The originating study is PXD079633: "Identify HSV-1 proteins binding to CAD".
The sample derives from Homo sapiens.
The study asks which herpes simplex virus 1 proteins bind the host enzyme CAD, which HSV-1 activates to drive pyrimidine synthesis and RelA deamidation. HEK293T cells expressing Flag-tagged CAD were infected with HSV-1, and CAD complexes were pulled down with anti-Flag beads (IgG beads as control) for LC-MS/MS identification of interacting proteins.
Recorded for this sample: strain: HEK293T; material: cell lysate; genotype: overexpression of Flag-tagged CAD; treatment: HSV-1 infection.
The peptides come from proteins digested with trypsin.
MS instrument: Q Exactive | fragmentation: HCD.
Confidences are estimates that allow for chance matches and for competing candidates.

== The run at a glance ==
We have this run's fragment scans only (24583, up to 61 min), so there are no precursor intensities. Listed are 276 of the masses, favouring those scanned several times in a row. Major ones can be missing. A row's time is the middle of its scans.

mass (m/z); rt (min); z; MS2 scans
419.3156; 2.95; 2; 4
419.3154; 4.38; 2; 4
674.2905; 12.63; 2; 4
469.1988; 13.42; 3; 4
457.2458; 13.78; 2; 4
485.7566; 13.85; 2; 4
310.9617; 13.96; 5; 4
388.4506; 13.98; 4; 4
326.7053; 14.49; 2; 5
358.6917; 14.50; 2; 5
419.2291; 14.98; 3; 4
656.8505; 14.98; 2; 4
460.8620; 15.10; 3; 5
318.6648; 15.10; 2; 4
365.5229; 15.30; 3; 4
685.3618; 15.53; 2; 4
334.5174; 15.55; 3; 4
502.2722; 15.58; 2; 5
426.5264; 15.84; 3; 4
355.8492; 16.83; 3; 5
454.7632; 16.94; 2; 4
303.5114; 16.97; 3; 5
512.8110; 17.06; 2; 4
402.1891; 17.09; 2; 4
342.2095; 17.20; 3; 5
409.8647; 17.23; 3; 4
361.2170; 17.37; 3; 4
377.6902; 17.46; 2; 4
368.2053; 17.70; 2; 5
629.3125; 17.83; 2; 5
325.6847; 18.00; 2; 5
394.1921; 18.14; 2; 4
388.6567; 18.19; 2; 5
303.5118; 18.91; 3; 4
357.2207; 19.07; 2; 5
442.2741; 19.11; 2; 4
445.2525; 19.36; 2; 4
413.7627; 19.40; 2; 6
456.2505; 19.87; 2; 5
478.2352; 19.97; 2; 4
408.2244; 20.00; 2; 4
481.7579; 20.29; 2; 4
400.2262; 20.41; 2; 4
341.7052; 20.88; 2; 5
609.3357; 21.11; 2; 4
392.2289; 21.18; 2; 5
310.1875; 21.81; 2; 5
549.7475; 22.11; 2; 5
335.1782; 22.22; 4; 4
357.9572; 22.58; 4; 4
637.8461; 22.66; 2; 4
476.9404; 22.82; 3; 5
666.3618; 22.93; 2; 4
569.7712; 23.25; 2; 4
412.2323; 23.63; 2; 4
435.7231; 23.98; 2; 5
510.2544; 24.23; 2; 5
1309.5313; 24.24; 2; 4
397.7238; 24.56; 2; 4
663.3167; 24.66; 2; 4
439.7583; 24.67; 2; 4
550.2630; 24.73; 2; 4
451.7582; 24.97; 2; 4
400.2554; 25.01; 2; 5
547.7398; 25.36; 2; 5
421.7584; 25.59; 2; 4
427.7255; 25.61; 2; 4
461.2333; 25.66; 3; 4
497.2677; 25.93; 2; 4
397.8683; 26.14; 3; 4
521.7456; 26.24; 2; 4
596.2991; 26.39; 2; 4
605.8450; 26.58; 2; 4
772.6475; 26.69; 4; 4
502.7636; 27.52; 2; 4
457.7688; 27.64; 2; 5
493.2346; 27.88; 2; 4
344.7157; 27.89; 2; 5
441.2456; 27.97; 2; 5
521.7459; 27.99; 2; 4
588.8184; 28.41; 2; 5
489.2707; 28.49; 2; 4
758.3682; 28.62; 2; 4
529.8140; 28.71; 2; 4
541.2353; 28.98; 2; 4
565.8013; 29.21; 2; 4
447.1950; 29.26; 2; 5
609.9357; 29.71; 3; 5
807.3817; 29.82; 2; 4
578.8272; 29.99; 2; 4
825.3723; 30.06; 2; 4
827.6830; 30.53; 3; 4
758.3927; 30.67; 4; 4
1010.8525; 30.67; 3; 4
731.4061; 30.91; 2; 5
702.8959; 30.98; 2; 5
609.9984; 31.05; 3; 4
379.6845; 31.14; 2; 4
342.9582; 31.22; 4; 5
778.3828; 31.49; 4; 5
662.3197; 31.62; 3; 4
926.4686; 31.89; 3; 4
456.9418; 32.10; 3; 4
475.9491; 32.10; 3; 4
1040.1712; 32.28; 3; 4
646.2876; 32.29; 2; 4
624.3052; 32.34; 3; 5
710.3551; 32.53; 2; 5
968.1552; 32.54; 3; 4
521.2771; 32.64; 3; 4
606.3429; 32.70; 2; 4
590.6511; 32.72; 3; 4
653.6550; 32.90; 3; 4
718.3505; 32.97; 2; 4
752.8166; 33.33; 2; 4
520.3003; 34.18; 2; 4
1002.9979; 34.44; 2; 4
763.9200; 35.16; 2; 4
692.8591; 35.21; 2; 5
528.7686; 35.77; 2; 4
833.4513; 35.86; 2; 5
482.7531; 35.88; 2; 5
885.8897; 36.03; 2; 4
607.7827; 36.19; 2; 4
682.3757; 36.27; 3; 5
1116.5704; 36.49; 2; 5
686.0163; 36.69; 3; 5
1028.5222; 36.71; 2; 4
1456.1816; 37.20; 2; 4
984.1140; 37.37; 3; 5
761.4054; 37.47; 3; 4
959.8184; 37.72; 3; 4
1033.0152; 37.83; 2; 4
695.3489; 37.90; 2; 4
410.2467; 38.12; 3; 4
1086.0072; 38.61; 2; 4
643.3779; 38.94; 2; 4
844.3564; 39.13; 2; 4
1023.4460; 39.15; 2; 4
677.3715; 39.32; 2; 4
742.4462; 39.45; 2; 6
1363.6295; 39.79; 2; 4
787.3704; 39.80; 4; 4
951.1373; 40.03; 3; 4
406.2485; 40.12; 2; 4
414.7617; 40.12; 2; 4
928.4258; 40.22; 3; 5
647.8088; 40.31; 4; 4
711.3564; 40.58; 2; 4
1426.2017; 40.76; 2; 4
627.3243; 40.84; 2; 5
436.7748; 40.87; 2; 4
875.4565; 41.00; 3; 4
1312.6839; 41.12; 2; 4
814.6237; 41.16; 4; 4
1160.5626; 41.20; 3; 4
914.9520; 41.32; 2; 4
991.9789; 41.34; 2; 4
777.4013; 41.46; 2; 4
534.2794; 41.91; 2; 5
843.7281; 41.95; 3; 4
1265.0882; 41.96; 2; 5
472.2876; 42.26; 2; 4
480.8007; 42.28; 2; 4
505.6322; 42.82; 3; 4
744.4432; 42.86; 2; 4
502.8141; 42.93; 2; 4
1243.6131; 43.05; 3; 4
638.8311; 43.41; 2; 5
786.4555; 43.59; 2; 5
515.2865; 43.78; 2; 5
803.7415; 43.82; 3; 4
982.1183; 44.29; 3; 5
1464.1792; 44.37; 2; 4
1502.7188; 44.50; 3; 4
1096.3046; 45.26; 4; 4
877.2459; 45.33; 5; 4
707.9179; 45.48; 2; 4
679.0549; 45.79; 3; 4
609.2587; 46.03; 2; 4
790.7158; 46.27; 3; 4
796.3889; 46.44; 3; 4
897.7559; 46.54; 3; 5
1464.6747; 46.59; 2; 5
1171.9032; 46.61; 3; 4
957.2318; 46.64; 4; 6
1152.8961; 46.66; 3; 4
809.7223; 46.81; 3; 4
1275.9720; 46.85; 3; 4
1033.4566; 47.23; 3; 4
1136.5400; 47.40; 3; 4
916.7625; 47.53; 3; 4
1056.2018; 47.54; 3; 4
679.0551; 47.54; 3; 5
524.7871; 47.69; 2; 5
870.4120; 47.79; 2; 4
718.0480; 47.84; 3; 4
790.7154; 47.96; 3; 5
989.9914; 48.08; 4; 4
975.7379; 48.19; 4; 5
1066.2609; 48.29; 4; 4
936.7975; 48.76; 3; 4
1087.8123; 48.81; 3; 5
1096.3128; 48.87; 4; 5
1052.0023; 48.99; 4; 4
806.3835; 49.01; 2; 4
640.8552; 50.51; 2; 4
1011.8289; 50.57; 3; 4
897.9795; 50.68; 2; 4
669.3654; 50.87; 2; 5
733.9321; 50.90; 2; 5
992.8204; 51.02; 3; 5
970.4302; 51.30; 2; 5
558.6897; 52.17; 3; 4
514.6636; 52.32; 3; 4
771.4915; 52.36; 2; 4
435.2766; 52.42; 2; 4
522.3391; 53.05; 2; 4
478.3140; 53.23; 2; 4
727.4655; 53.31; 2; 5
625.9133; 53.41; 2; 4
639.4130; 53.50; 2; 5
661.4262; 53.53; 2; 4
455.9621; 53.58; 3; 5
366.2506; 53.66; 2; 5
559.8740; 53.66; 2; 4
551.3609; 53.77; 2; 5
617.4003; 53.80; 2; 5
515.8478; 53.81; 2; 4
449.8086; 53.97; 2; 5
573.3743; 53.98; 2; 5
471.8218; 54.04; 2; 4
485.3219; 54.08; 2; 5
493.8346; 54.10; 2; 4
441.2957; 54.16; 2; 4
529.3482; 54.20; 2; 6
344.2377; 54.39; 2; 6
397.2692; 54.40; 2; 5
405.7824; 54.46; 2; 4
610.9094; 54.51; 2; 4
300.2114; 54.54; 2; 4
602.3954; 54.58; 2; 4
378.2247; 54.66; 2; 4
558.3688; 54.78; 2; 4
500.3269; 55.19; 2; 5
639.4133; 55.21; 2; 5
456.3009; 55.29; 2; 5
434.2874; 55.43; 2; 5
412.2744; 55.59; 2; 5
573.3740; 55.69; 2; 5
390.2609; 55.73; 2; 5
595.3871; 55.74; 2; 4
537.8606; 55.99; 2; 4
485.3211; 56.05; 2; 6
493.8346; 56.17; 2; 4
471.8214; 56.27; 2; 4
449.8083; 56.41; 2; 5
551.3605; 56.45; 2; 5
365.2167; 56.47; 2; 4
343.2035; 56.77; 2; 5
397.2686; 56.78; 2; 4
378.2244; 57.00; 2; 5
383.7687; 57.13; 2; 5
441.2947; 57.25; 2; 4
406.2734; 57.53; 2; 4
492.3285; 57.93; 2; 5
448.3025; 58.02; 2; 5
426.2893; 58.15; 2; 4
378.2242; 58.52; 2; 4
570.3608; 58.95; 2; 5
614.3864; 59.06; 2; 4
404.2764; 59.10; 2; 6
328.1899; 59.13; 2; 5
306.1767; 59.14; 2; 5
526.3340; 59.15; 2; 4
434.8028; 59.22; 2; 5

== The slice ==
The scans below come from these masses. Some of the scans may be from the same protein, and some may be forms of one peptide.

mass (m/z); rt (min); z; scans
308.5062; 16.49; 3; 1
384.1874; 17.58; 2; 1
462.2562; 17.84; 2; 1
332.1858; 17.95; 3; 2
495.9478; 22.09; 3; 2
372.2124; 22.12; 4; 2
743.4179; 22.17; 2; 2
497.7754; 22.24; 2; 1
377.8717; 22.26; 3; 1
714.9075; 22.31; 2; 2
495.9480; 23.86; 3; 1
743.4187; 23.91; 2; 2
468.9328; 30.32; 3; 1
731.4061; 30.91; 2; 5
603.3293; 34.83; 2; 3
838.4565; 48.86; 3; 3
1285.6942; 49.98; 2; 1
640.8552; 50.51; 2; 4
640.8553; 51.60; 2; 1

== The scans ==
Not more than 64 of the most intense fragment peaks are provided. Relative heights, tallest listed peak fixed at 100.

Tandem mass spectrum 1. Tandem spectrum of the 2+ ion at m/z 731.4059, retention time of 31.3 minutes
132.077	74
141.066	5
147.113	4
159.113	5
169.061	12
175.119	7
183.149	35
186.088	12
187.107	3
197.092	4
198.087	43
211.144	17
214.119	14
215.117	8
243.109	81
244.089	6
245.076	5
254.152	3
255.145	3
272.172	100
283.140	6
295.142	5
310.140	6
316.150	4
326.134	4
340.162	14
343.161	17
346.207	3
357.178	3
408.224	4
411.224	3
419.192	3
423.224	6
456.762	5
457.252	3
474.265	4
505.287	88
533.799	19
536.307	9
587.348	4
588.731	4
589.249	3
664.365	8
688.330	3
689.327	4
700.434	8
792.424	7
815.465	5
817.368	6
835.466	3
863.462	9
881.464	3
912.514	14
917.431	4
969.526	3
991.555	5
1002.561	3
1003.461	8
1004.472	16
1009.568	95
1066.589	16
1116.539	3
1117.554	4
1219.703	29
What each peak is:
147.113 → y(1)+
183.149 → int. PL-CO
211.144 → int. PL
243.109 → b(2)+
310.140 → int. PPD
340.162 → b(3)+
346.207 → y(3)+
423.224 → int. LPPD
456.762 → y(8)++
474.265 → y(4)+
505.287 → y(9)++
536.307 → int. PPDLL
587.348 → y(5)+
664.365 → int. PPDLLQ
700.434 → y(6)+
815.465 → y(7)+
912.514 → y(8)+
991.555 → y(9)-H2O+
1009.568 → y(9)+
1219.703 → y(11)+
Rank 1: (cam)-GQPLPPDLLQQAK (prob. 75%)
Protein: Multifunctional protein CAD (CAD, P27708), if the peptide is right

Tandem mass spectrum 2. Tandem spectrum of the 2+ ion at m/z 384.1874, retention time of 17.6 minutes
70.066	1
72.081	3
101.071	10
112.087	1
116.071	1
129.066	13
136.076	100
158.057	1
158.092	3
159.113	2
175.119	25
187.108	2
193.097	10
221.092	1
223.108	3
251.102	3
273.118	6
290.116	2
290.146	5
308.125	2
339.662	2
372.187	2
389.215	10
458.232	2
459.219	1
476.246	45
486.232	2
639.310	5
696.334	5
What each peak is:
72.081 → immonium V
101.071 → a(2)+
112.087 → immonium R-NH3
129.066 → b(2)+
136.076 → immonium Y
158.092 → y(1)-NH3+
159.113 → int. SV-CO
175.119 → y(1)+
187.108 → int. SV
193.097 → int. GY-CO
221.092 → int. GY
223.108 → int. YS-CO
251.102 → int. YS
273.118 → y(2)-NH3+
290.116 → int. GYS-H2O
290.146 → y(2)+
308.125 → int. GYS
339.662 → y(6)-H2O++
372.187 → y(3)-NH3+
389.215 → y(3)+
458.232 → y(4)-H2O+
459.219 → y(4)-NH3+
476.246 → y(4)+
639.310 → y(5)+
696.334 → y(6)+
Rank 1: AGYSVDR (prob. 99%)
Protein: Multifunctional protein CAD (CAD, P27708)

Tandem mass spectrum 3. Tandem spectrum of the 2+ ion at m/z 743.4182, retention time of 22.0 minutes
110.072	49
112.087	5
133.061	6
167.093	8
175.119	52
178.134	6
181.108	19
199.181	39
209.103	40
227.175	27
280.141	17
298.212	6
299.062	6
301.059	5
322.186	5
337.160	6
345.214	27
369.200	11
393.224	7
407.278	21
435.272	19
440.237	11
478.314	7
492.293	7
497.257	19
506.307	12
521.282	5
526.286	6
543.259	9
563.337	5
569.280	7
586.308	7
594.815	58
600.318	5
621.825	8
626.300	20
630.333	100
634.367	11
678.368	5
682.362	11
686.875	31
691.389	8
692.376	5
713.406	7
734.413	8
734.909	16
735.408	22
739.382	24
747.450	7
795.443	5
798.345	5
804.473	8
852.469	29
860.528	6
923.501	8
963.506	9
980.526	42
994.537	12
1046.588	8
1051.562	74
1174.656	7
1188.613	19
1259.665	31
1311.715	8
What each peak is:
110.072 → immonium H
112.087 → immonium R-NH3
175.119 → y(1)+
181.108 → int. AH-CO
199.181 → a(2)+
209.103 → int. AH
227.175 → b(2)+
280.141 → int. AHA
298.212 → b(3)+
322.186 → int. IAH
337.160 → int. HAQ
369.200 → y(2)+
393.224 → int. IAHA
407.278 → a(4)+
435.272 → b(4)+
478.314 → a(5)+
497.257 → y(3)+
506.307 → b(5)+
526.286 → y(8)++
594.815 → y(9)++
621.825 → y(10)-NH3++
626.300 → y(4)+
630.333 → y(10)++
634.367 → b(6)+
678.368 → y(11)-NH3++
686.875 → y(11)++
734.413 → parent-H2O++
734.909 → parent-NH3++
735.408 → parent-NH3++ isotope
739.382 → y(5)+
747.450 → b(7)+
852.469 → y(6)+
860.528 → b(8)+
963.506 → y(7)-NH3+
980.526 → y(7)+
1051.562 → y(8)+
1188.613 → y(9)+
1259.665 → y(10)+
1311.715 → b(11)+
Rank 1: IIAHAQLLEQH(cam)R (prob. 60%) / IIAHAQLLE(cam)QHR (prob. 15%)
Same sequence; the site is what is uncertain.
Protein: Multifunctional protein CAD (CAD, P27708), if the peptide is right

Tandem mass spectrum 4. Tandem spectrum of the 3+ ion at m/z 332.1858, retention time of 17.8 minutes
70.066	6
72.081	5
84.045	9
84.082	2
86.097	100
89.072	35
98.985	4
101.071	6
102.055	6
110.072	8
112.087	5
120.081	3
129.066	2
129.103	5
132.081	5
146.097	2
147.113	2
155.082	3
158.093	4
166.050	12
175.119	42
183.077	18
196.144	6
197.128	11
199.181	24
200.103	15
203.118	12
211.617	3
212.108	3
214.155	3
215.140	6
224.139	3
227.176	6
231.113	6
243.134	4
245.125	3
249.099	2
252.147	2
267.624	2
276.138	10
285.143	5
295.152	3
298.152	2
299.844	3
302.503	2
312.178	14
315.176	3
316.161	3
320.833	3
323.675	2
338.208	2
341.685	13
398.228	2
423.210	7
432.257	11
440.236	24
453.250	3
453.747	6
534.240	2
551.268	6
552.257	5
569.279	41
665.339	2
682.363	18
What each peak is:
84.045 → immonium E-H2O
86.097 → immonium L/I
101.071 → immonium Q
102.055 → immonium E
110.072 → immonium H
112.087 → immonium R-NH3
158.093 → y(1)-NH3+
175.119 → y(1)+
183.077 → b(2)-NH3+
199.181 → int. LL-CO
200.103 → b(2)+
212.108 → y(3)-NH3++
215.140 → int. LE-CO
227.176 → int. LL
243.134 → int. LE
276.138 → y(4)-H2O++
285.143 → y(4)++
295.152 → y(2)-NH3+
312.178 → y(2)+
341.685 → y(5)++
398.228 → y(6)++
423.210 → y(3)-NH3+
440.236 → y(3)+
453.250 → y(7)-H2O++
453.747 → y(7)-NH3++
551.268 → y(4)-H2O+
552.257 → y(4)-NH3+
569.279 → y(4)+
665.339 → y(5)-NH3+
682.363 → y(5)+
Rank 1: AQLLEQHR (prob. 99%)
Protein: Multifunctional protein CAD (CAD, P27708)

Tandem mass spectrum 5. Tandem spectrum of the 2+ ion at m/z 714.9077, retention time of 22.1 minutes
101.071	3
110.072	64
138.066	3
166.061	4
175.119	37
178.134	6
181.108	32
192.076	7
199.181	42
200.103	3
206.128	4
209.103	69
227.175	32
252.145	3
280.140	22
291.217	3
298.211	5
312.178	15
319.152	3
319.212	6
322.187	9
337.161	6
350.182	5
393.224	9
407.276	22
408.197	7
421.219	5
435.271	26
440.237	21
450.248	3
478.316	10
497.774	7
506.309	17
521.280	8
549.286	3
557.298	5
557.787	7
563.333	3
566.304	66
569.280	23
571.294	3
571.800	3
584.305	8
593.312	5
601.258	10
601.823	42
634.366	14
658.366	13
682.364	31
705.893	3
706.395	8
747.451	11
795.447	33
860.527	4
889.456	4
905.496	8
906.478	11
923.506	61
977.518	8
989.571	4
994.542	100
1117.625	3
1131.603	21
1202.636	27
Relative to scan 4, this peptide measures about 434.27 Da heavier. Shared peaks include scan 4's y(1)+, y(2)+, y(3)+, y(4)+ and y(5)+. Shifted by that mass: that scan's b(2)+ to 634.366 (b(6)+ here).
What each peak is:
101.071 → immonium Q
110.072 → immonium H
175.119 → y(1)+
181.108 → int. AH-CO
199.181 → a(2)+
200.103 → int. AQ
209.103 → int. AH
227.175 → b(2)+
280.140 → int. AHA
298.211 → b(3)+
312.178 → y(2)+
322.187 → int. IAH
337.161 → int. HAQ
393.224 → int. IAHA
407.276 → a(4)+
408.197 → int. AHAQ
435.271 → b(4)+
440.237 → y(3)+
450.248 → int. HAQL
478.316 → a(5)+
497.774 → y(8)++
506.309 → b(5)+
557.298 → y(9)-H2O++
557.787 → y(9)-NH3++
566.304 → y(9)++
569.280 → y(4)+
593.312 → y(10)-NH3++
601.823 → y(10)++
634.366 → b(6)+
658.366 → y(11)++
682.364 → y(5)+
706.395 → parent-NH3++
747.451 → b(7)+
795.447 → y(6)+
860.527 → b(8)+
905.496 → y(7)-H2O+
906.478 → y(7)-NH3+
923.506 → y(7)+
977.518 → y(8)-NH3+
989.571 → b(9)+
994.542 → y(8)+
1131.603 → y(9)+
1202.636 → y(10)+
Rank 1: IIAHAQLLEQHR (prob. 99%)
Protein: Multifunctional protein CAD (CAD, P27708)

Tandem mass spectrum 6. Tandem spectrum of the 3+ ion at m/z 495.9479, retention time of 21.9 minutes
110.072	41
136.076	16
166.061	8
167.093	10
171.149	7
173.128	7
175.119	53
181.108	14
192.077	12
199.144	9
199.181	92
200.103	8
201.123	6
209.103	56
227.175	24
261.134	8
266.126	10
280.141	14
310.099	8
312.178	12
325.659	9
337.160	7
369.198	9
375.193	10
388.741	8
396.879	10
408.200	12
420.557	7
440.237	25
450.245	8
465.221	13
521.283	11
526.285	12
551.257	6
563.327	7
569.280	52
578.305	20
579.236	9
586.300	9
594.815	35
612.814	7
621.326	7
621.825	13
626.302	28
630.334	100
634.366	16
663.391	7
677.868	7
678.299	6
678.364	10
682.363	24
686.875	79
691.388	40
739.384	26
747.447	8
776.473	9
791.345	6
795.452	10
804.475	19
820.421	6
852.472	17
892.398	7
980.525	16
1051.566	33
What each peak is: nothing assigned
Rank 1: unknown

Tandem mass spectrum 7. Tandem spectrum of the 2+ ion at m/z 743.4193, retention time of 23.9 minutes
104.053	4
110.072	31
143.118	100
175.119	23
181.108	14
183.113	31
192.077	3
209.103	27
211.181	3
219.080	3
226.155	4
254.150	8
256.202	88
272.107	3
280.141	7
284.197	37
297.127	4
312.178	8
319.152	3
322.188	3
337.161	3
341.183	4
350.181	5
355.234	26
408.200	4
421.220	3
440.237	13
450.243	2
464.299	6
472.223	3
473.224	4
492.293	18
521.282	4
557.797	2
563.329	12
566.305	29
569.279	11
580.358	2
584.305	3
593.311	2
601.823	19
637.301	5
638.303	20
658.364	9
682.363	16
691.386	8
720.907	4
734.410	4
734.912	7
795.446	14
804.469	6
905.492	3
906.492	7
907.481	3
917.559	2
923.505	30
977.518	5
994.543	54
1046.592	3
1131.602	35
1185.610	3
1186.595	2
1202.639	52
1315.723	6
Against scan 5, the neutral mass is about 57.02 Da heavier. Shared peaks include that scan's y(6)+, y(7)+, y(8)+, y(9)+, y(9)++, y(10)+, y(10)++ and y(11)++. Moved by the same mass: that scan's b(2)+ to 284.197, b(3)+ to 355.234, b(4)+ to 492.293, b(5)+ to 563.329, b(6)+ to 691.386.
What each peak is:
110.072 → immonium H
143.118 → a(1)+
175.119 → y(1)+
181.108 → int. AH-CO
209.103 → int. AH
256.202 → a(2)+
280.141 → int. AHA
284.197 → b(2)+
312.178 → y(2)+
322.188 → int. IAH
337.161 → int. HAQ
355.234 → b(3)+
408.200 → int. AHAQ
440.237 → y(3)+
450.243 → int. HAQL
464.299 → a(4)+
492.293 → b(4)+
563.329 → b(5)+
566.305 → y(9)++
569.279 → y(4)+
593.311 → y(10)-NH3++
601.823 → y(10)++
658.364 → y(11)++
682.363 → y(5)+
691.386 → b(6)+
734.410 → parent-H2O++
795.446 → y(6)+
804.469 → b(7)+
905.492 → y(7)-H2O+
917.559 → b(8)+
923.505 → y(7)+
977.518 → y(8)-NH3+
994.543 → y(8)+
1046.592 → b(9)+
1131.602 → y(9)+
1185.610 → y(10)-NH3+
1202.639 → y(10)+
1315.723 → y(11)+
Rank 1: (cam)-IIAHAQLLEQHR (prob. 85%)
Protein: Multifunctional protein CAD (CAD, P27708)

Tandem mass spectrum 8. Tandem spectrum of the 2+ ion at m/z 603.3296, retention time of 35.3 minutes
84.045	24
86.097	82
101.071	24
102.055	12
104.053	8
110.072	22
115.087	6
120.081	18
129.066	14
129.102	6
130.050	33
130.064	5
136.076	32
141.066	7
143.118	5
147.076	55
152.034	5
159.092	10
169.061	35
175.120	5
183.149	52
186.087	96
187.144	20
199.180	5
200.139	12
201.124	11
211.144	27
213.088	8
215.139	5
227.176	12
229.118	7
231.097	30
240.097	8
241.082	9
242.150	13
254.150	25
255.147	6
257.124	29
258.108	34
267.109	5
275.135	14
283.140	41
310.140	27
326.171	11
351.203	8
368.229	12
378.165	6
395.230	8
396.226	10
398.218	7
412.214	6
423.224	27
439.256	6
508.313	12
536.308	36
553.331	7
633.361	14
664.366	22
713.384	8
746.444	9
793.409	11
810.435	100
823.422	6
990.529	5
What each peak is:
84.045 → immonium Q-NH3
86.097 → immonium L/I
101.071 → immonium Q
129.066 → y(1)-H2O+
130.050 → y(1)-NH3+
147.076 → y(1)+
169.061 → b(2)-NH3+
183.149 → int. PL-CO
186.087 → b(2)+
199.180 → int. LL-CO
201.124 → int. DL-CO
211.144 → int. PL
213.088 → int. PD
227.176 → int. LL
229.118 → int. DL
242.150 → int. LQ
255.147 → a(3)+
257.124 → y(2)-H2O+
258.108 → y(2)-NH3+
275.135 → y(2)+
283.140 → b(3)+
310.140 → int. PPD
326.171 → int. PDL
368.229 → a(4)+
396.226 → b(4)+
423.224 → int. LPPD
439.256 → int. PDLL
536.308 → int. PPDLL
633.361 → int. PLPPDL
664.366 → int. PPDLLQ
713.384 → y(6)+
793.409 → y(7)-NH3+
810.435 → y(7)+
Rank 1: GQPLPPDLLQQ (prob. 99%)
Protein: Multifunctional protein CAD (CAD, P27708)

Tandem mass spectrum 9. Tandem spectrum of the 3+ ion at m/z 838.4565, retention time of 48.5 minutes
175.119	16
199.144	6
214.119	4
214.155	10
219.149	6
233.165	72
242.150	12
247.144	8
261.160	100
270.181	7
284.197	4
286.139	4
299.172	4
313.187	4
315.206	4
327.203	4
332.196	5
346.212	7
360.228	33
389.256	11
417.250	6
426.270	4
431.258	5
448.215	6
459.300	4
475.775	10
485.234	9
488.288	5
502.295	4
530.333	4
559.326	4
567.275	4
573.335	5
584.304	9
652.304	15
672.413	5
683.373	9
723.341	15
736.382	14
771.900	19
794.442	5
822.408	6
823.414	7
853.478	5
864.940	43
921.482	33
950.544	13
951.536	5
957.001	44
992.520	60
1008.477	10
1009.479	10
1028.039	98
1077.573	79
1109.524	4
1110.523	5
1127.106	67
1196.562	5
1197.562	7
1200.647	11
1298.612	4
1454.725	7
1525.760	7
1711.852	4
What each peak is:
175.119 → y(1)+
199.144 → int. VV
214.119 → int. AAA
219.149 → int. FV-CO
233.165 → a(2)+
242.150 → int. VAA
247.144 → int. FV
261.160 → b(2)+
270.181 → int. VVA
313.187 → int. VAAA
327.203 → int. AAAL
346.212 → int. FVV
360.228 → b(3)+
417.250 → int. FVVA
459.300 → b(4)+
475.775 → y(7)++
530.333 → b(5)+
672.413 → b(7)+
736.382 → y(12)++
771.900 → y(13)++
794.442 → y(6)+
864.940 → y(14)++
921.482 → y(15)++
950.544 → y(7)+
957.001 → y(16)++
992.520 → y(17)++
1028.039 → y(18)++
1077.573 → y(19)++
1127.106 → y(20)++
1200.647 → y(21)++
1454.725 → y(12)-NH3+
1525.760 → y(13)-NH3+
1711.852 → y(14)-NH3+
Rank 1: IFVVAAALWAGYSVDRLYELTR (prob. 99%)
Protein: Multifunctional protein CAD (CAD, P27708)

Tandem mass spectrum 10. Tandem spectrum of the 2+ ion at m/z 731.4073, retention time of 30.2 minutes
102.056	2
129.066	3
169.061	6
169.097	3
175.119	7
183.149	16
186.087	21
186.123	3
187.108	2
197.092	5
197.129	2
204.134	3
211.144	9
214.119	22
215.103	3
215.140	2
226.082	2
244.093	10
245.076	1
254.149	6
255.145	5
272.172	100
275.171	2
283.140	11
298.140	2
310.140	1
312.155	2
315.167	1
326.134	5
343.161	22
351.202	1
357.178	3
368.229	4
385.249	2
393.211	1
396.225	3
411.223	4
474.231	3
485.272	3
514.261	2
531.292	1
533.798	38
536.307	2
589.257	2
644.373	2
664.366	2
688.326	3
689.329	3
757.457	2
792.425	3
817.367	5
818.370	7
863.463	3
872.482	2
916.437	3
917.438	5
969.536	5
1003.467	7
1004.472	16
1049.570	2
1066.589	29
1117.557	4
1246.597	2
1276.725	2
What each peak is: nothing assigned
Rank 1: unassigned

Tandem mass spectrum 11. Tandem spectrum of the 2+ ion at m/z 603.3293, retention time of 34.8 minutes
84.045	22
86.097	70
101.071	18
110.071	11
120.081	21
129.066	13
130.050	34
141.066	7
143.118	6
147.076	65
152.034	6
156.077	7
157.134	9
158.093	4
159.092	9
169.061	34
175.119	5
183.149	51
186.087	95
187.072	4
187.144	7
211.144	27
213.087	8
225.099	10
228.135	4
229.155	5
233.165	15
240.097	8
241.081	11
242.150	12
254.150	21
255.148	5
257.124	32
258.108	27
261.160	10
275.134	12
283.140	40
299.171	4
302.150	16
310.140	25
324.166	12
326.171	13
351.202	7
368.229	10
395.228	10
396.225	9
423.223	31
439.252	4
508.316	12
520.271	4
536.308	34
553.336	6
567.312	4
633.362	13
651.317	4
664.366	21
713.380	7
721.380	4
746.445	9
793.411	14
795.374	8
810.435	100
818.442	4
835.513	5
The same precursor as scan 8 and at about the same time. Recurring here: scan 8's b(2)+, b(3)+, b(4)+, y(1)+, y(2)+, y(6)+ and y(7)+.
What each peak is:
84.045 → immonium Q-NH3
86.097 → immonium L/I
101.071 → immonium Q
129.066 → y(1)-H2O+
130.050 → y(1)-NH3+
147.076 → y(1)+
158.093 → a(2)+
169.061 → b(2)-NH3+
183.149 → int. PL-CO
186.087 → b(2)+
211.144 → int. PL
213.087 → int. PD
242.150 → int. LQ
255.148 → a(3)+
257.124 → y(2)-H2O+
258.108 → y(2)-NH3+
275.134 → y(2)+
283.140 → b(3)+
310.140 → int. PPD
326.171 → int. PDL
368.229 → a(4)+
396.225 → b(4)+
423.223 → int. LPPD
439.252 → int. PDLL
536.308 → int. PPDLL
567.312 → int. PDLLQ
633.362 → int. PLPPDL
664.366 → int. PPDLLQ
713.380 → y(6)+
793.411 → y(7)-NH3+
810.435 → y(7)+
818.442 → b(8)+
Rank 1: GQPLPPDLLQQ (prob. 99%)
Protein: Multifunctional protein CAD (CAD, P27708)

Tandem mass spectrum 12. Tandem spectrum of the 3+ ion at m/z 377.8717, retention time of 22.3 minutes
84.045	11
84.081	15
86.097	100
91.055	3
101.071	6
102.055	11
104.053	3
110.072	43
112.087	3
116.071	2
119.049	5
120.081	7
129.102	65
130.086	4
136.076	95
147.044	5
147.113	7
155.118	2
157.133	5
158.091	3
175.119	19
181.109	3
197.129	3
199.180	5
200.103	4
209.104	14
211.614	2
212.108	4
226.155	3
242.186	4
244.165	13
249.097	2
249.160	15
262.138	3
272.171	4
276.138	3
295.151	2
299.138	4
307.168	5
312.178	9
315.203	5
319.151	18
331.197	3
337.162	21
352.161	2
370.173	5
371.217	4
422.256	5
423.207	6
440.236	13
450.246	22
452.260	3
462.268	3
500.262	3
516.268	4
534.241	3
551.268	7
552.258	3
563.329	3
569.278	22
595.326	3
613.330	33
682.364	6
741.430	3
Compared with scan 4, this peptide measures about 137.06 Da heavier. The peaks in common include scan 4's y(1)+, y(2)+, y(3)+, y(4)+ and y(5)+. Shifted by that mass: scan 4's b(2)+ to 337.162 (b(3)+ here).
What each peak is:
84.045 → immonium E-H2O
86.097 → immonium L/I
101.071 → immonium Q
102.055 → immonium E
110.072 → immonium H
112.087 → immonium R-NH3
158.091 → y(1)-NH3+
175.119 → y(1)+
181.109 → a(2)+
200.103 → int. AQ
209.104 → b(2)+
212.108 → y(3)-NH3++
276.138 → y(4)-H2O++
295.151 → y(2)-NH3+
312.178 → y(2)+
319.151 → b(3)-H2O+
337.162 → b(3)+
423.207 → y(3)-NH3+
440.236 → y(3)+
450.246 → b(4)+
551.268 → y(4)-H2O+
552.258 → y(4)-NH3+
563.329 → b(5)+
569.278 → y(4)+
682.364 → y(5)+
Rank 1: HAQLLEQHR (prob. 99%)
Protein: Multifunctional protein CAD (CAD, P27708)

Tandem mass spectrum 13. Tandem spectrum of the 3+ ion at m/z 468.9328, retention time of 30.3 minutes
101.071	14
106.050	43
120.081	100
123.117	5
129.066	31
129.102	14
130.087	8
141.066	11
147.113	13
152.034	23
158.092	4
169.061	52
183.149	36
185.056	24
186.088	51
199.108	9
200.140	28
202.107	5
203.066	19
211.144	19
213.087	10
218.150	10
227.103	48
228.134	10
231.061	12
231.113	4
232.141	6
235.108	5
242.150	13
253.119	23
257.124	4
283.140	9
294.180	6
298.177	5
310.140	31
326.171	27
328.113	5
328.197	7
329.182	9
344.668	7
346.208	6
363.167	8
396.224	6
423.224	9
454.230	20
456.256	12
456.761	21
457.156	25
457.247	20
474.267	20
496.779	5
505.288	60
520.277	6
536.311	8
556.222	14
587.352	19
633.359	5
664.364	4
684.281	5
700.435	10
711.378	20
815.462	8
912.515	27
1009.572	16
Relative to scan 8, this peptide measures about 199.13 Da heavier. The peaks in common include scan 8's b(2)+, b(3)+ and b(4)+. Shifted by that mass: scan 8's y(1)+ to 346.208 (y(3)+ here), y(2)+ to 474.267 (y(4)+ here), y(6)+ to 912.515 (y(8)+ here), y(7)+ to 1009.572 (y(9)+ here).
What each peak is:
101.071 → immonium Q
129.102 → y(1)-H2O+
130.087 → y(1)-NH3+
147.113 → y(1)+
158.092 → a(2)+
169.061 → b(2)-NH3+
186.088 → b(2)+
200.140 → y(2)-H2O+
218.150 → y(2)+
283.140 → b(3)+
294.180 → y(5)++
310.140 → int. PPD
326.171 → int. PDL
328.197 → y(3)-H2O+
329.182 → y(3)-NH3+
346.208 → y(3)+
396.224 → b(4)+
423.224 → int. LPPD
456.256 → y(4)-H2O+
456.761 → y(8)++
474.267 → y(4)+
496.779 → y(9)-NH3++
505.288 → y(9)++
520.277 → int. PLPPD
536.311 → int. PPDLL
587.352 → y(5)+
633.359 → int. PLPPDL
664.364 → int. PPDLLQ
700.435 → y(6)+
815.462 → y(7)+
912.515 → y(8)+
1009.572 → y(9)+
Rank 1: GQPLPPDLLQQAK (prob. 99%)
Protein: Multifunctional protein CAD (CAD, P27708)

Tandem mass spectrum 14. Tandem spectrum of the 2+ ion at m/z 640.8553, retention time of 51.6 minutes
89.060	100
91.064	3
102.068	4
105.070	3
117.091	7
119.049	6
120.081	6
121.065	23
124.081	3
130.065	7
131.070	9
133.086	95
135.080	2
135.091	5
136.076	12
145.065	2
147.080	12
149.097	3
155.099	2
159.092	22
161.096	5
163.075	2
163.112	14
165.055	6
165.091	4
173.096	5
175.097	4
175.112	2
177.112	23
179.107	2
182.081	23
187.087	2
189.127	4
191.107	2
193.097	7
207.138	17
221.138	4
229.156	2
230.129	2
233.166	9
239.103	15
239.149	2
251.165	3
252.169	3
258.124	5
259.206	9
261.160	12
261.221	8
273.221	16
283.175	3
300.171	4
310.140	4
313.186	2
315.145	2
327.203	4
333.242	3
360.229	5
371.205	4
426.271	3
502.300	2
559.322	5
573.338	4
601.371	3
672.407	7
Relative to scan 9, the neutral mass is about 1232.65 Da lighter. The peaks in common include that scan's b(2)+, b(3)+ and b(7)+.
What each peak is:
120.081 → immonium F
136.076 → immonium Y
159.092 → immonium W
182.081 → y(1)+
233.166 → a(2)+
239.103 → y(2)+
261.160 → b(2)+
310.140 → y(3)+
360.229 → b(3)+
601.371 → b(6)+
672.407 → b(7)+
Rank 1: IFVVAAALWAGY (prob. 90%)
Protein: Multifunctional protein CAD (CAD, P27708)

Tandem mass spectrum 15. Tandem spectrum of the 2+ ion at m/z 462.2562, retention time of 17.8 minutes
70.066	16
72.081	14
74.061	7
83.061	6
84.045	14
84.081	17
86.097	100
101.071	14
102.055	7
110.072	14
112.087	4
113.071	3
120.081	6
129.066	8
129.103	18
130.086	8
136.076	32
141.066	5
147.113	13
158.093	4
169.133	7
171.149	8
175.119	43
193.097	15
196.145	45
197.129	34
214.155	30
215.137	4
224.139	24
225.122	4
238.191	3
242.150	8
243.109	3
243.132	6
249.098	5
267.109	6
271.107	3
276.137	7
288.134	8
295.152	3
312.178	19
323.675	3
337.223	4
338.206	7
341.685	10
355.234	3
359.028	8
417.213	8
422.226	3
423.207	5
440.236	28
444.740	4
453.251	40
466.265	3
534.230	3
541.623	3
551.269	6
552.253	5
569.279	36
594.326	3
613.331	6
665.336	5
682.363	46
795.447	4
Against scan 4, this peptide measures about 71.04 Da lighter. Shared peaks include that scan's y(1)+, y(2)+, y(3)+, y(4)+, y(5)+ and y(5)++.
What each peak is:
84.045 → immonium E-H2O
86.097 → immonium L/I
101.071 → a(1)+
102.055 → immonium E
110.072 → immonium H
112.087 → immonium R-NH3
158.093 → y(1)-NH3+
175.119 → y(1)+
214.155 → a(2)+
215.137 → int. LE-CO
224.139 → b(2)-H2O+
225.122 → b(2)-NH3+
242.150 → b(2)+
243.132 → int. LE
276.137 → y(4)-H2O++
295.152 → y(2)-NH3+
312.178 → y(2)+
337.223 → b(3)-H2O+
338.206 → b(3)-NH3+
341.685 → y(5)++
355.234 → b(3)+
422.226 → y(3)-H2O+
423.207 → y(3)-NH3+
440.236 → y(3)+
453.251 → parent-H2O++
466.265 → b(4)-H2O+
551.269 → y(4)-H2O+
552.253 → y(4)-NH3+
569.279 → y(4)+
594.326 → b(5)-H2O+
665.336 → y(5)-NH3+
682.363 → y(5)+
795.447 → y(6)+
Rank 1: QLLEQHR (prob. 99%)
Protein: Multifunctional protein CAD (CAD, P27708)

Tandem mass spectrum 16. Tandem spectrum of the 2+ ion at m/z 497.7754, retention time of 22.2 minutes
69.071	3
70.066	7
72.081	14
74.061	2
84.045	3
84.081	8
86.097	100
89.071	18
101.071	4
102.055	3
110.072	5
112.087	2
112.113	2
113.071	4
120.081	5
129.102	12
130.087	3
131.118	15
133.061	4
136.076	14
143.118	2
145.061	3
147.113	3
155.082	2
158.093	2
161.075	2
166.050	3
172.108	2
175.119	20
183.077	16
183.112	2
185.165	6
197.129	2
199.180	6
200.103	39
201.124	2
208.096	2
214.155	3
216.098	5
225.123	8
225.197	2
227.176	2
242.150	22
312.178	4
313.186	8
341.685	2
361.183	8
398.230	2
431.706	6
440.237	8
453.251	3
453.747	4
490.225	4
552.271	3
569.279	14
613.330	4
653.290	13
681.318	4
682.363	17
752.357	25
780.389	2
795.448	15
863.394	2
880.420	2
The same neutral mass as scan 4, at another charge, but 4 min later. Shared peaks include that scan's b(2)+, y(1)+, y(2)+, y(3)+, y(4)+, y(5)+, y(5)++ and y(6)++.
What each peak is:
84.045 → immonium E-H2O
86.097 → immonium L/I
101.071 → immonium Q
102.055 → immonium E
110.072 → immonium H
112.087 → immonium R-NH3
158.093 → y(1)-NH3+
172.108 → a(2)+
175.119 → y(1)+
183.077 → b(2)-NH3+
199.180 → int. LL-CO
200.103 → b(2)+
214.155 → int. QL-CO
227.176 → int. LL
242.150 → int. QL
312.178 → y(2)+
313.186 → b(3)+
341.685 → y(5)++
398.230 → y(6)++
440.237 → y(3)+
453.251 → y(7)-H2O++
453.747 → y(7)-NH3++
569.279 → y(4)+
682.363 → y(5)+
795.448 → y(6)+
Rank 1: AQLLEQHR (prob. 99%)
Protein: Multifunctional protein CAD (CAD, P27708)

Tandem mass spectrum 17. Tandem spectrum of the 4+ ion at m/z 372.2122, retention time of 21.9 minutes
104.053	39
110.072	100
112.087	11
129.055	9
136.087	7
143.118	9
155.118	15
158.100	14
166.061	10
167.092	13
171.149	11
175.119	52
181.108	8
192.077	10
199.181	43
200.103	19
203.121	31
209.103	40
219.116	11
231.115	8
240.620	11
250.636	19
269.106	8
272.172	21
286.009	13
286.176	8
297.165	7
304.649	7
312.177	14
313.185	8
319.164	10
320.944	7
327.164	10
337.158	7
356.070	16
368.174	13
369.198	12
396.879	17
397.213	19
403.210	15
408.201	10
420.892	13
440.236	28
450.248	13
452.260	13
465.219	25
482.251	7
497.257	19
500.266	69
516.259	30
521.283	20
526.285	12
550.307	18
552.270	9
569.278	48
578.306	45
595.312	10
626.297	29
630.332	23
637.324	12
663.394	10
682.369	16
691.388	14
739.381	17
What each peak is:
110.072 → immonium H
112.087 → immonium R-NH3
175.119 → y(1)+
199.181 → a(2)+
312.177 → y(2)+
313.185 → int. AQL
396.879 → y(9)+++
397.213 → y(9)+++ isotope
440.236 → y(3)+
450.248 → int. IAH(cam)A
465.219 → int. AH(cam)AQ
569.278 → y(4)+
630.332 → y(10)++
663.394 → a(6)+
682.369 → y(5)+
691.388 → b(6)+
Rank 1: IIAH(cam)AQLLEQHR (prob. 25%) / (cam)-IIAHAQLLEQHR (prob. 20%) / IIAHAQLLEQH(cam)R (prob. 10%)
Same sequence; the site is what is uncertain.
Protein: Multifunctional protein CAD (CAD, P27708), if the peptide is right

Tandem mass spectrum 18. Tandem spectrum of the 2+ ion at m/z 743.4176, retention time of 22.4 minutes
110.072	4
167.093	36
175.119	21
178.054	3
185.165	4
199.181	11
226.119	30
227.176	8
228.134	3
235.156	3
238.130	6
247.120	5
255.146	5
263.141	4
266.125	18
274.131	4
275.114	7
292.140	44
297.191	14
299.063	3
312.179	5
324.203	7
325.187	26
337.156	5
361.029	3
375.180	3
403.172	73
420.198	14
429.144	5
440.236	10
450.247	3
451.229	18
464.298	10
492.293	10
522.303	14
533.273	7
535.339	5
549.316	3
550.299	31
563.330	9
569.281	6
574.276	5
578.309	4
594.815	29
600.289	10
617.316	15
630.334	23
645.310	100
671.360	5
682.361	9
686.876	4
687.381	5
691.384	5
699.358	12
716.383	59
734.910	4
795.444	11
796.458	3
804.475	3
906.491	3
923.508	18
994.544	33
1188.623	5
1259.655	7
The same precursor as scan 7, but 2 min earlier. A modification may sit on another residue here, which would move the fragments between the two sites. Shared peaks include scan 7's y(1)+, y(2)+, y(3)+, y(4)+, y(5)+, y(6)+, y(7)+ and y(8)+.
What each peak is:
110.072 → immonium H
175.119 → y(1)+
199.181 → a(2)+
227.176 → b(2)+
312.179 → y(2)+
440.236 → y(3)+
450.247 → int. IAH(cam)A
464.298 → a(4)+
492.293 → b(4)+
535.339 → a(5)+
563.330 → b(5)+
569.281 → y(4)+
594.815 → y(9)++
630.334 → y(10)++
682.361 → y(5)+
686.876 → y(11)++
687.381 → y(11)++ isotope
691.384 → b(6)+
734.910 → parent-NH3++
795.444 → y(6)+
804.475 → b(7)+
923.508 → y(7)+
994.544 → y(8)+
1188.623 → y(9)+
1259.655 → y(10)+
Rank 1: IIAH(cam)AQLLEQHR (prob. 90%)
Protein: Multifunctional protein CAD (CAD, P27708)

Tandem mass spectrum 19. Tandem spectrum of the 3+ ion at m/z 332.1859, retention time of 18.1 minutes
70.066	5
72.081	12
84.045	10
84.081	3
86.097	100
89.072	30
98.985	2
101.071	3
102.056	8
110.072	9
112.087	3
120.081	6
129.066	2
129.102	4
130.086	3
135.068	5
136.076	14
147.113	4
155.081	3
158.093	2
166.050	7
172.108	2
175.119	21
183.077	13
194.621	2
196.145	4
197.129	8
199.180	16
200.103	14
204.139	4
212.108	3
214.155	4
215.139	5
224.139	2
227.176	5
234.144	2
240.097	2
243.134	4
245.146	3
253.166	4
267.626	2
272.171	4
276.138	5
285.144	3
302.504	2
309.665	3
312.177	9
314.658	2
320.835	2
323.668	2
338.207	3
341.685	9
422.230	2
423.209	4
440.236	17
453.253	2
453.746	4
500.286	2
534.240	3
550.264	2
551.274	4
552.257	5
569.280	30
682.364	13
Same precursor as scan 4 and at about the same time. Recurring here: that scan's b(2)+, y(1)+, y(2)+, y(3)+, y(4)+, y(4)++, y(5)+ and y(5)++.
What each peak is:
84.045 → immonium E-H2O
86.097 → immonium L/I
101.071 → immonium Q
102.056 → immonium E
110.072 → immonium H
112.087 → immonium R-NH3
158.093 → y(1)-NH3+
172.108 → a(2)+
175.119 → y(1)+
183.077 → b(2)-NH3+
199.180 → int. LL-CO
200.103 → b(2)+
212.108 → y(3)-NH3++
215.139 → int. LE-CO
227.176 → int. LL
243.134 → int. LE
276.138 → y(4)-H2O++
285.144 → y(4)++
312.177 → y(2)+
341.685 → y(5)++
422.230 → y(3)-H2O+
423.209 → y(3)-NH3+
440.236 → y(3)+
453.253 → y(7)-H2O++
453.746 → y(7)-NH3++
551.274 → y(4)-H2O+
552.257 → y(4)-NH3+
569.280 → y(4)+
682.364 → y(5)+
Rank 1: AQLLEQHR (prob. 99%)
Protein: Multifunctional protein CAD (CAD, P27708)

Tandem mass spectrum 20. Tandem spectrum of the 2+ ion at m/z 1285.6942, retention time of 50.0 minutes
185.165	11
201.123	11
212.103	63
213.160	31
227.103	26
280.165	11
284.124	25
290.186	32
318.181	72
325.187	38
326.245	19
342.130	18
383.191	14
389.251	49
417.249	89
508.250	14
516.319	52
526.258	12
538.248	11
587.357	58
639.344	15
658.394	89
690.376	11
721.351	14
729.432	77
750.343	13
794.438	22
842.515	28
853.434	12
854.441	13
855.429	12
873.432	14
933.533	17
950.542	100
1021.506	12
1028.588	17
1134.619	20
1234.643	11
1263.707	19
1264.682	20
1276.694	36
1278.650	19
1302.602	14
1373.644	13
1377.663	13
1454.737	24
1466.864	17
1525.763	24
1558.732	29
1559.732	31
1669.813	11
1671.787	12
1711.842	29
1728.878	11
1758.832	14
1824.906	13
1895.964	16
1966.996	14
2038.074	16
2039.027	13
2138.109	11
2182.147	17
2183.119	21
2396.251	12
Compared with scan 9, the neutral mass is about 57.03 Da heavier. Recurring here: scan 9's y(6)+ and y(7)+. Shifted by that mass: scan 9's b(2)+ to 318.181, b(3)+ to 417.249, b(4)+ to 516.319, b(5)+ to 587.357, b(7)+ to 729.432.
What each peak is:
290.186 → a(2)+
318.181 → b(2)+
389.251 → y(3)+
417.249 → b(3)+
516.319 → b(4)+
587.357 → b(5)+
658.394 → b(6)+
729.432 → b(7)+
794.438 → y(6)+
842.515 → b(8)+
950.542 → y(7)+
1028.588 → b(9)+
1234.643 → y(10)-NH3+
1276.694 → parent-H2O++
1454.737 → y(12)-NH3+
1525.763 → y(13)-NH3+
1711.842 → y(14)-NH3+
1728.878 → y(14)+
1824.906 → y(15)-NH3+
1895.964 → y(16)-NH3+
1966.996 → y(17)-NH3+
2182.147 → b(19)+
2396.251 → b(21)+
Rank 1: (cam)-IFVVAAALWAGYSVDRLYELTR (prob. 75%)
Protein: Multifunctional protein CAD (CAD, P27708), if the peptide is right

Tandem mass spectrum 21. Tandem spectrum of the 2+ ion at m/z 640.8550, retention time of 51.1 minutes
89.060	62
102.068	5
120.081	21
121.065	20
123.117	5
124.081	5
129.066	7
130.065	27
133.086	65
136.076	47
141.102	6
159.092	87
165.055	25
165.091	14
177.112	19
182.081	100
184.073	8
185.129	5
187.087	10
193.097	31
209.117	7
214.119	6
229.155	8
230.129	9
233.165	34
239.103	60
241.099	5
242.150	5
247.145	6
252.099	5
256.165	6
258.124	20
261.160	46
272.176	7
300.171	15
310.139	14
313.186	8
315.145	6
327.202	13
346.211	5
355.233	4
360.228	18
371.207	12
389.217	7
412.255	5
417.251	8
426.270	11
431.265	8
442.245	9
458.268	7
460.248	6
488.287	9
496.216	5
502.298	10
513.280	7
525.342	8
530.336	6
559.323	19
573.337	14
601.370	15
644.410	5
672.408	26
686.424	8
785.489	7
The same precursor as scan 14 and at about the same time. Recurring here: scan 14's b(2)+, b(3)+, b(6)+, b(7)+, y(1)+, y(2)+ and y(3)+.
What each peak is:
120.081 → immonium F
129.066 → int. AG
136.076 → immonium Y
159.092 → immonium W
182.081 → y(1)+
185.129 → int. AL
214.119 → int. AAA
230.129 → int. WA-CO
233.165 → a(2)+
239.103 → y(2)+
242.150 → int. VAA
247.145 → int. FV
256.165 → int. AAL
258.124 → int. WA
261.160 → b(2)+
272.176 → int. LW-CO
300.171 → int. LW
310.139 → y(3)+
313.186 → int. VAAA
315.145 → int. WAG
327.202 → int. AAAL
346.211 → int. FVV
360.228 → b(3)+
371.207 → int. ALW
417.251 → int. FVVA
442.245 → int. AALW
496.216 → y(4)+
530.336 → b(5)+
601.370 → b(6)+
644.410 → a(7)+
672.408 → b(7)+
785.489 → b(8)+
Rank 1: IFVVAAALWAGY (prob. 99%)
Protein: Multifunctional protein CAD (CAD, P27708)

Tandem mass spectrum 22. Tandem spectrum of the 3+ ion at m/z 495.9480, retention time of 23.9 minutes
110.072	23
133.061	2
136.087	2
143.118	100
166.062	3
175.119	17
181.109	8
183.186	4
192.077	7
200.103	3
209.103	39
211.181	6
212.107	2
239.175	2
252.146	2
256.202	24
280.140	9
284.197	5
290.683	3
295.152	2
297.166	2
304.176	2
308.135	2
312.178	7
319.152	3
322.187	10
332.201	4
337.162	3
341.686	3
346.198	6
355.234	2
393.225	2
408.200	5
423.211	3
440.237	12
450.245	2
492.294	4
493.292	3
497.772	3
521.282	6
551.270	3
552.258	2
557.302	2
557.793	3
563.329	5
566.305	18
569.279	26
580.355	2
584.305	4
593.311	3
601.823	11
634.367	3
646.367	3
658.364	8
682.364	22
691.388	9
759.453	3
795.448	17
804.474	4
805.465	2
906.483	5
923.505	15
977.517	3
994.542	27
The same neutral mass as scan 18, at another charge. A modification may sit on another residue here, which would move the fragments between the two sites. Shared peaks include that scan's y(1)+, y(2)+, y(3)+, y(4)+, y(5)+, y(6)+, y(7)+ and y(8)+.
What each peak is:
110.072 → immonium H
143.118 → a(1)+
175.119 → y(1)+
181.109 → int. AH-CO
200.103 → int. AQ
209.103 → int. AH
212.107 → y(3)-NH3++
256.202 → a(2)+
280.140 → int. AHA
284.197 → b(2)+
295.152 → y(2)-NH3+
312.178 → y(2)+
322.187 → int. IAH
337.162 → int. HAQ
341.686 → y(5)++
346.198 → b(6)++
355.234 → b(3)+
393.225 → int. IAHA
408.200 → int. AHAQ
423.211 → y(3)-NH3+
440.237 → y(3)+
450.245 → int. HAQL
492.294 → b(4)+
497.772 → y(8)++
551.270 → y(4)-H2O+
552.258 → y(4)-NH3+
557.302 → y(9)-H2O++
557.793 → y(9)-NH3++
563.329 → b(5)+
566.305 → y(9)++
569.279 → y(4)+
593.311 → y(10)-NH3++
601.823 → y(10)++
658.364 → y(11)++
682.364 → y(5)+
691.388 → b(6)+
795.448 → y(6)+
804.474 → b(7)+
906.483 → y(7)-NH3+
923.505 → y(7)+
977.517 → y(8)-NH3+
994.542 → y(8)+
Rank 1: (cam)-IIAHAQLLEQHR (prob. 90%)
Protein: Multifunctional protein CAD (CAD, P27708)

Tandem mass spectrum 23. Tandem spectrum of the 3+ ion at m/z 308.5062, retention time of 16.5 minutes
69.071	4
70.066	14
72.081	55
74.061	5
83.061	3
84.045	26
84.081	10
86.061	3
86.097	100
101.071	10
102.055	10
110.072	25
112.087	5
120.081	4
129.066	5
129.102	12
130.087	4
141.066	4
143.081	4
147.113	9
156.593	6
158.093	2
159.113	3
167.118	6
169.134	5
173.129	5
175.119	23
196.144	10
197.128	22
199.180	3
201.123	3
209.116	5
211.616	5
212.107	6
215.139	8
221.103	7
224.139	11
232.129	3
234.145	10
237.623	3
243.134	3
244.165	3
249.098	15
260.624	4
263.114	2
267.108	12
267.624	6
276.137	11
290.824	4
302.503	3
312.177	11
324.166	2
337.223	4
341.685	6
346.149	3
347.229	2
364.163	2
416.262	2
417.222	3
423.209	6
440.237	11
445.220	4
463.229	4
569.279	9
Same neutral mass as scan 15, at another charge. Shared peaks include scan 15's y(1)+, y(2)+, y(3)+, y(4)+ and y(5)++.
What each peak is:
84.045 → immonium E-H2O
86.097 → immonium L/I
101.071 → a(1)+
102.055 → immonium E
110.072 → immonium H
112.087 → immonium R-NH3
156.593 → y(2)++
158.093 → y(1)-NH3+
175.119 → y(1)+
212.107 → y(3)-NH3++
215.139 → int. LE-CO
224.139 → b(2)-H2O+
243.134 → int. LE
276.137 → y(4)-H2O++
302.503 → parent-H2O+++
312.177 → y(2)+
337.223 → b(3)-H2O+
341.685 → y(5)++
423.209 → y(3)-NH3+
440.237 → y(3)+
569.279 → y(4)+
Rank 1: QLLEQHR (prob. 99%)
Protein: Multifunctional protein CAD (CAD, P27708)

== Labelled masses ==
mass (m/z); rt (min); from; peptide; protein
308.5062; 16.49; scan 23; QLLEQHR; CAD
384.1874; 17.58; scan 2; AGYSVDR; CAD
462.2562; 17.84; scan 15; QLLEQHR; CAD
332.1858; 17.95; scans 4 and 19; AQLLEQHR; CAD
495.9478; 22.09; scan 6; unassigned; -
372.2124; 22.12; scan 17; IIAH(cam)AQLLEQHR (only a guess); CAD, if the peptide is right
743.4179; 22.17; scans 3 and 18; IIAH(cam)AQLLEQHR; CAD
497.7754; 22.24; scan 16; AQLLEQHR; CAD
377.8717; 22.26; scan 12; HAQLLEQHR; CAD
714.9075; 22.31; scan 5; IIAHAQLLEQHR; CAD
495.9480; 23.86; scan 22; (cam)-IIAHAQLLEQHR; CAD
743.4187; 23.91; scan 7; (cam)-IIAHAQLLEQHR; CAD
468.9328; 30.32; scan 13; GQPLPPDLLQQAK; CAD
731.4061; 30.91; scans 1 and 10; (cam)-GQPLPPDLLQQAK (uncertain); CAD, if the peptide is right
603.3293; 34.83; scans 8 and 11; GQPLPPDLLQQ; CAD
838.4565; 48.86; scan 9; IFVVAAALWAGYSVDRLYELTR; CAD
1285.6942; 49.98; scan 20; (cam)-IFVVAAALWAGYSVDRLYELTR (uncertain); CAD, if the peptide is right
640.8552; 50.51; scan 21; IFVVAAALWAGY; CAD
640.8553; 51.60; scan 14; IFVVAAALWAGY; CAD

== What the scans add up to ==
- Scans 2, 4, 5, 7, 8, 9, 11, 12, 13, 14, 15, 16, 18, 19, 21, 22 and 23: 9 peptides of Multifunctional protein CAD (CAD, P27708). These scans cover residues 810-831 and 843-867 of its 2225 residues. Scans 1, 3, 17 and 20 may belong here too.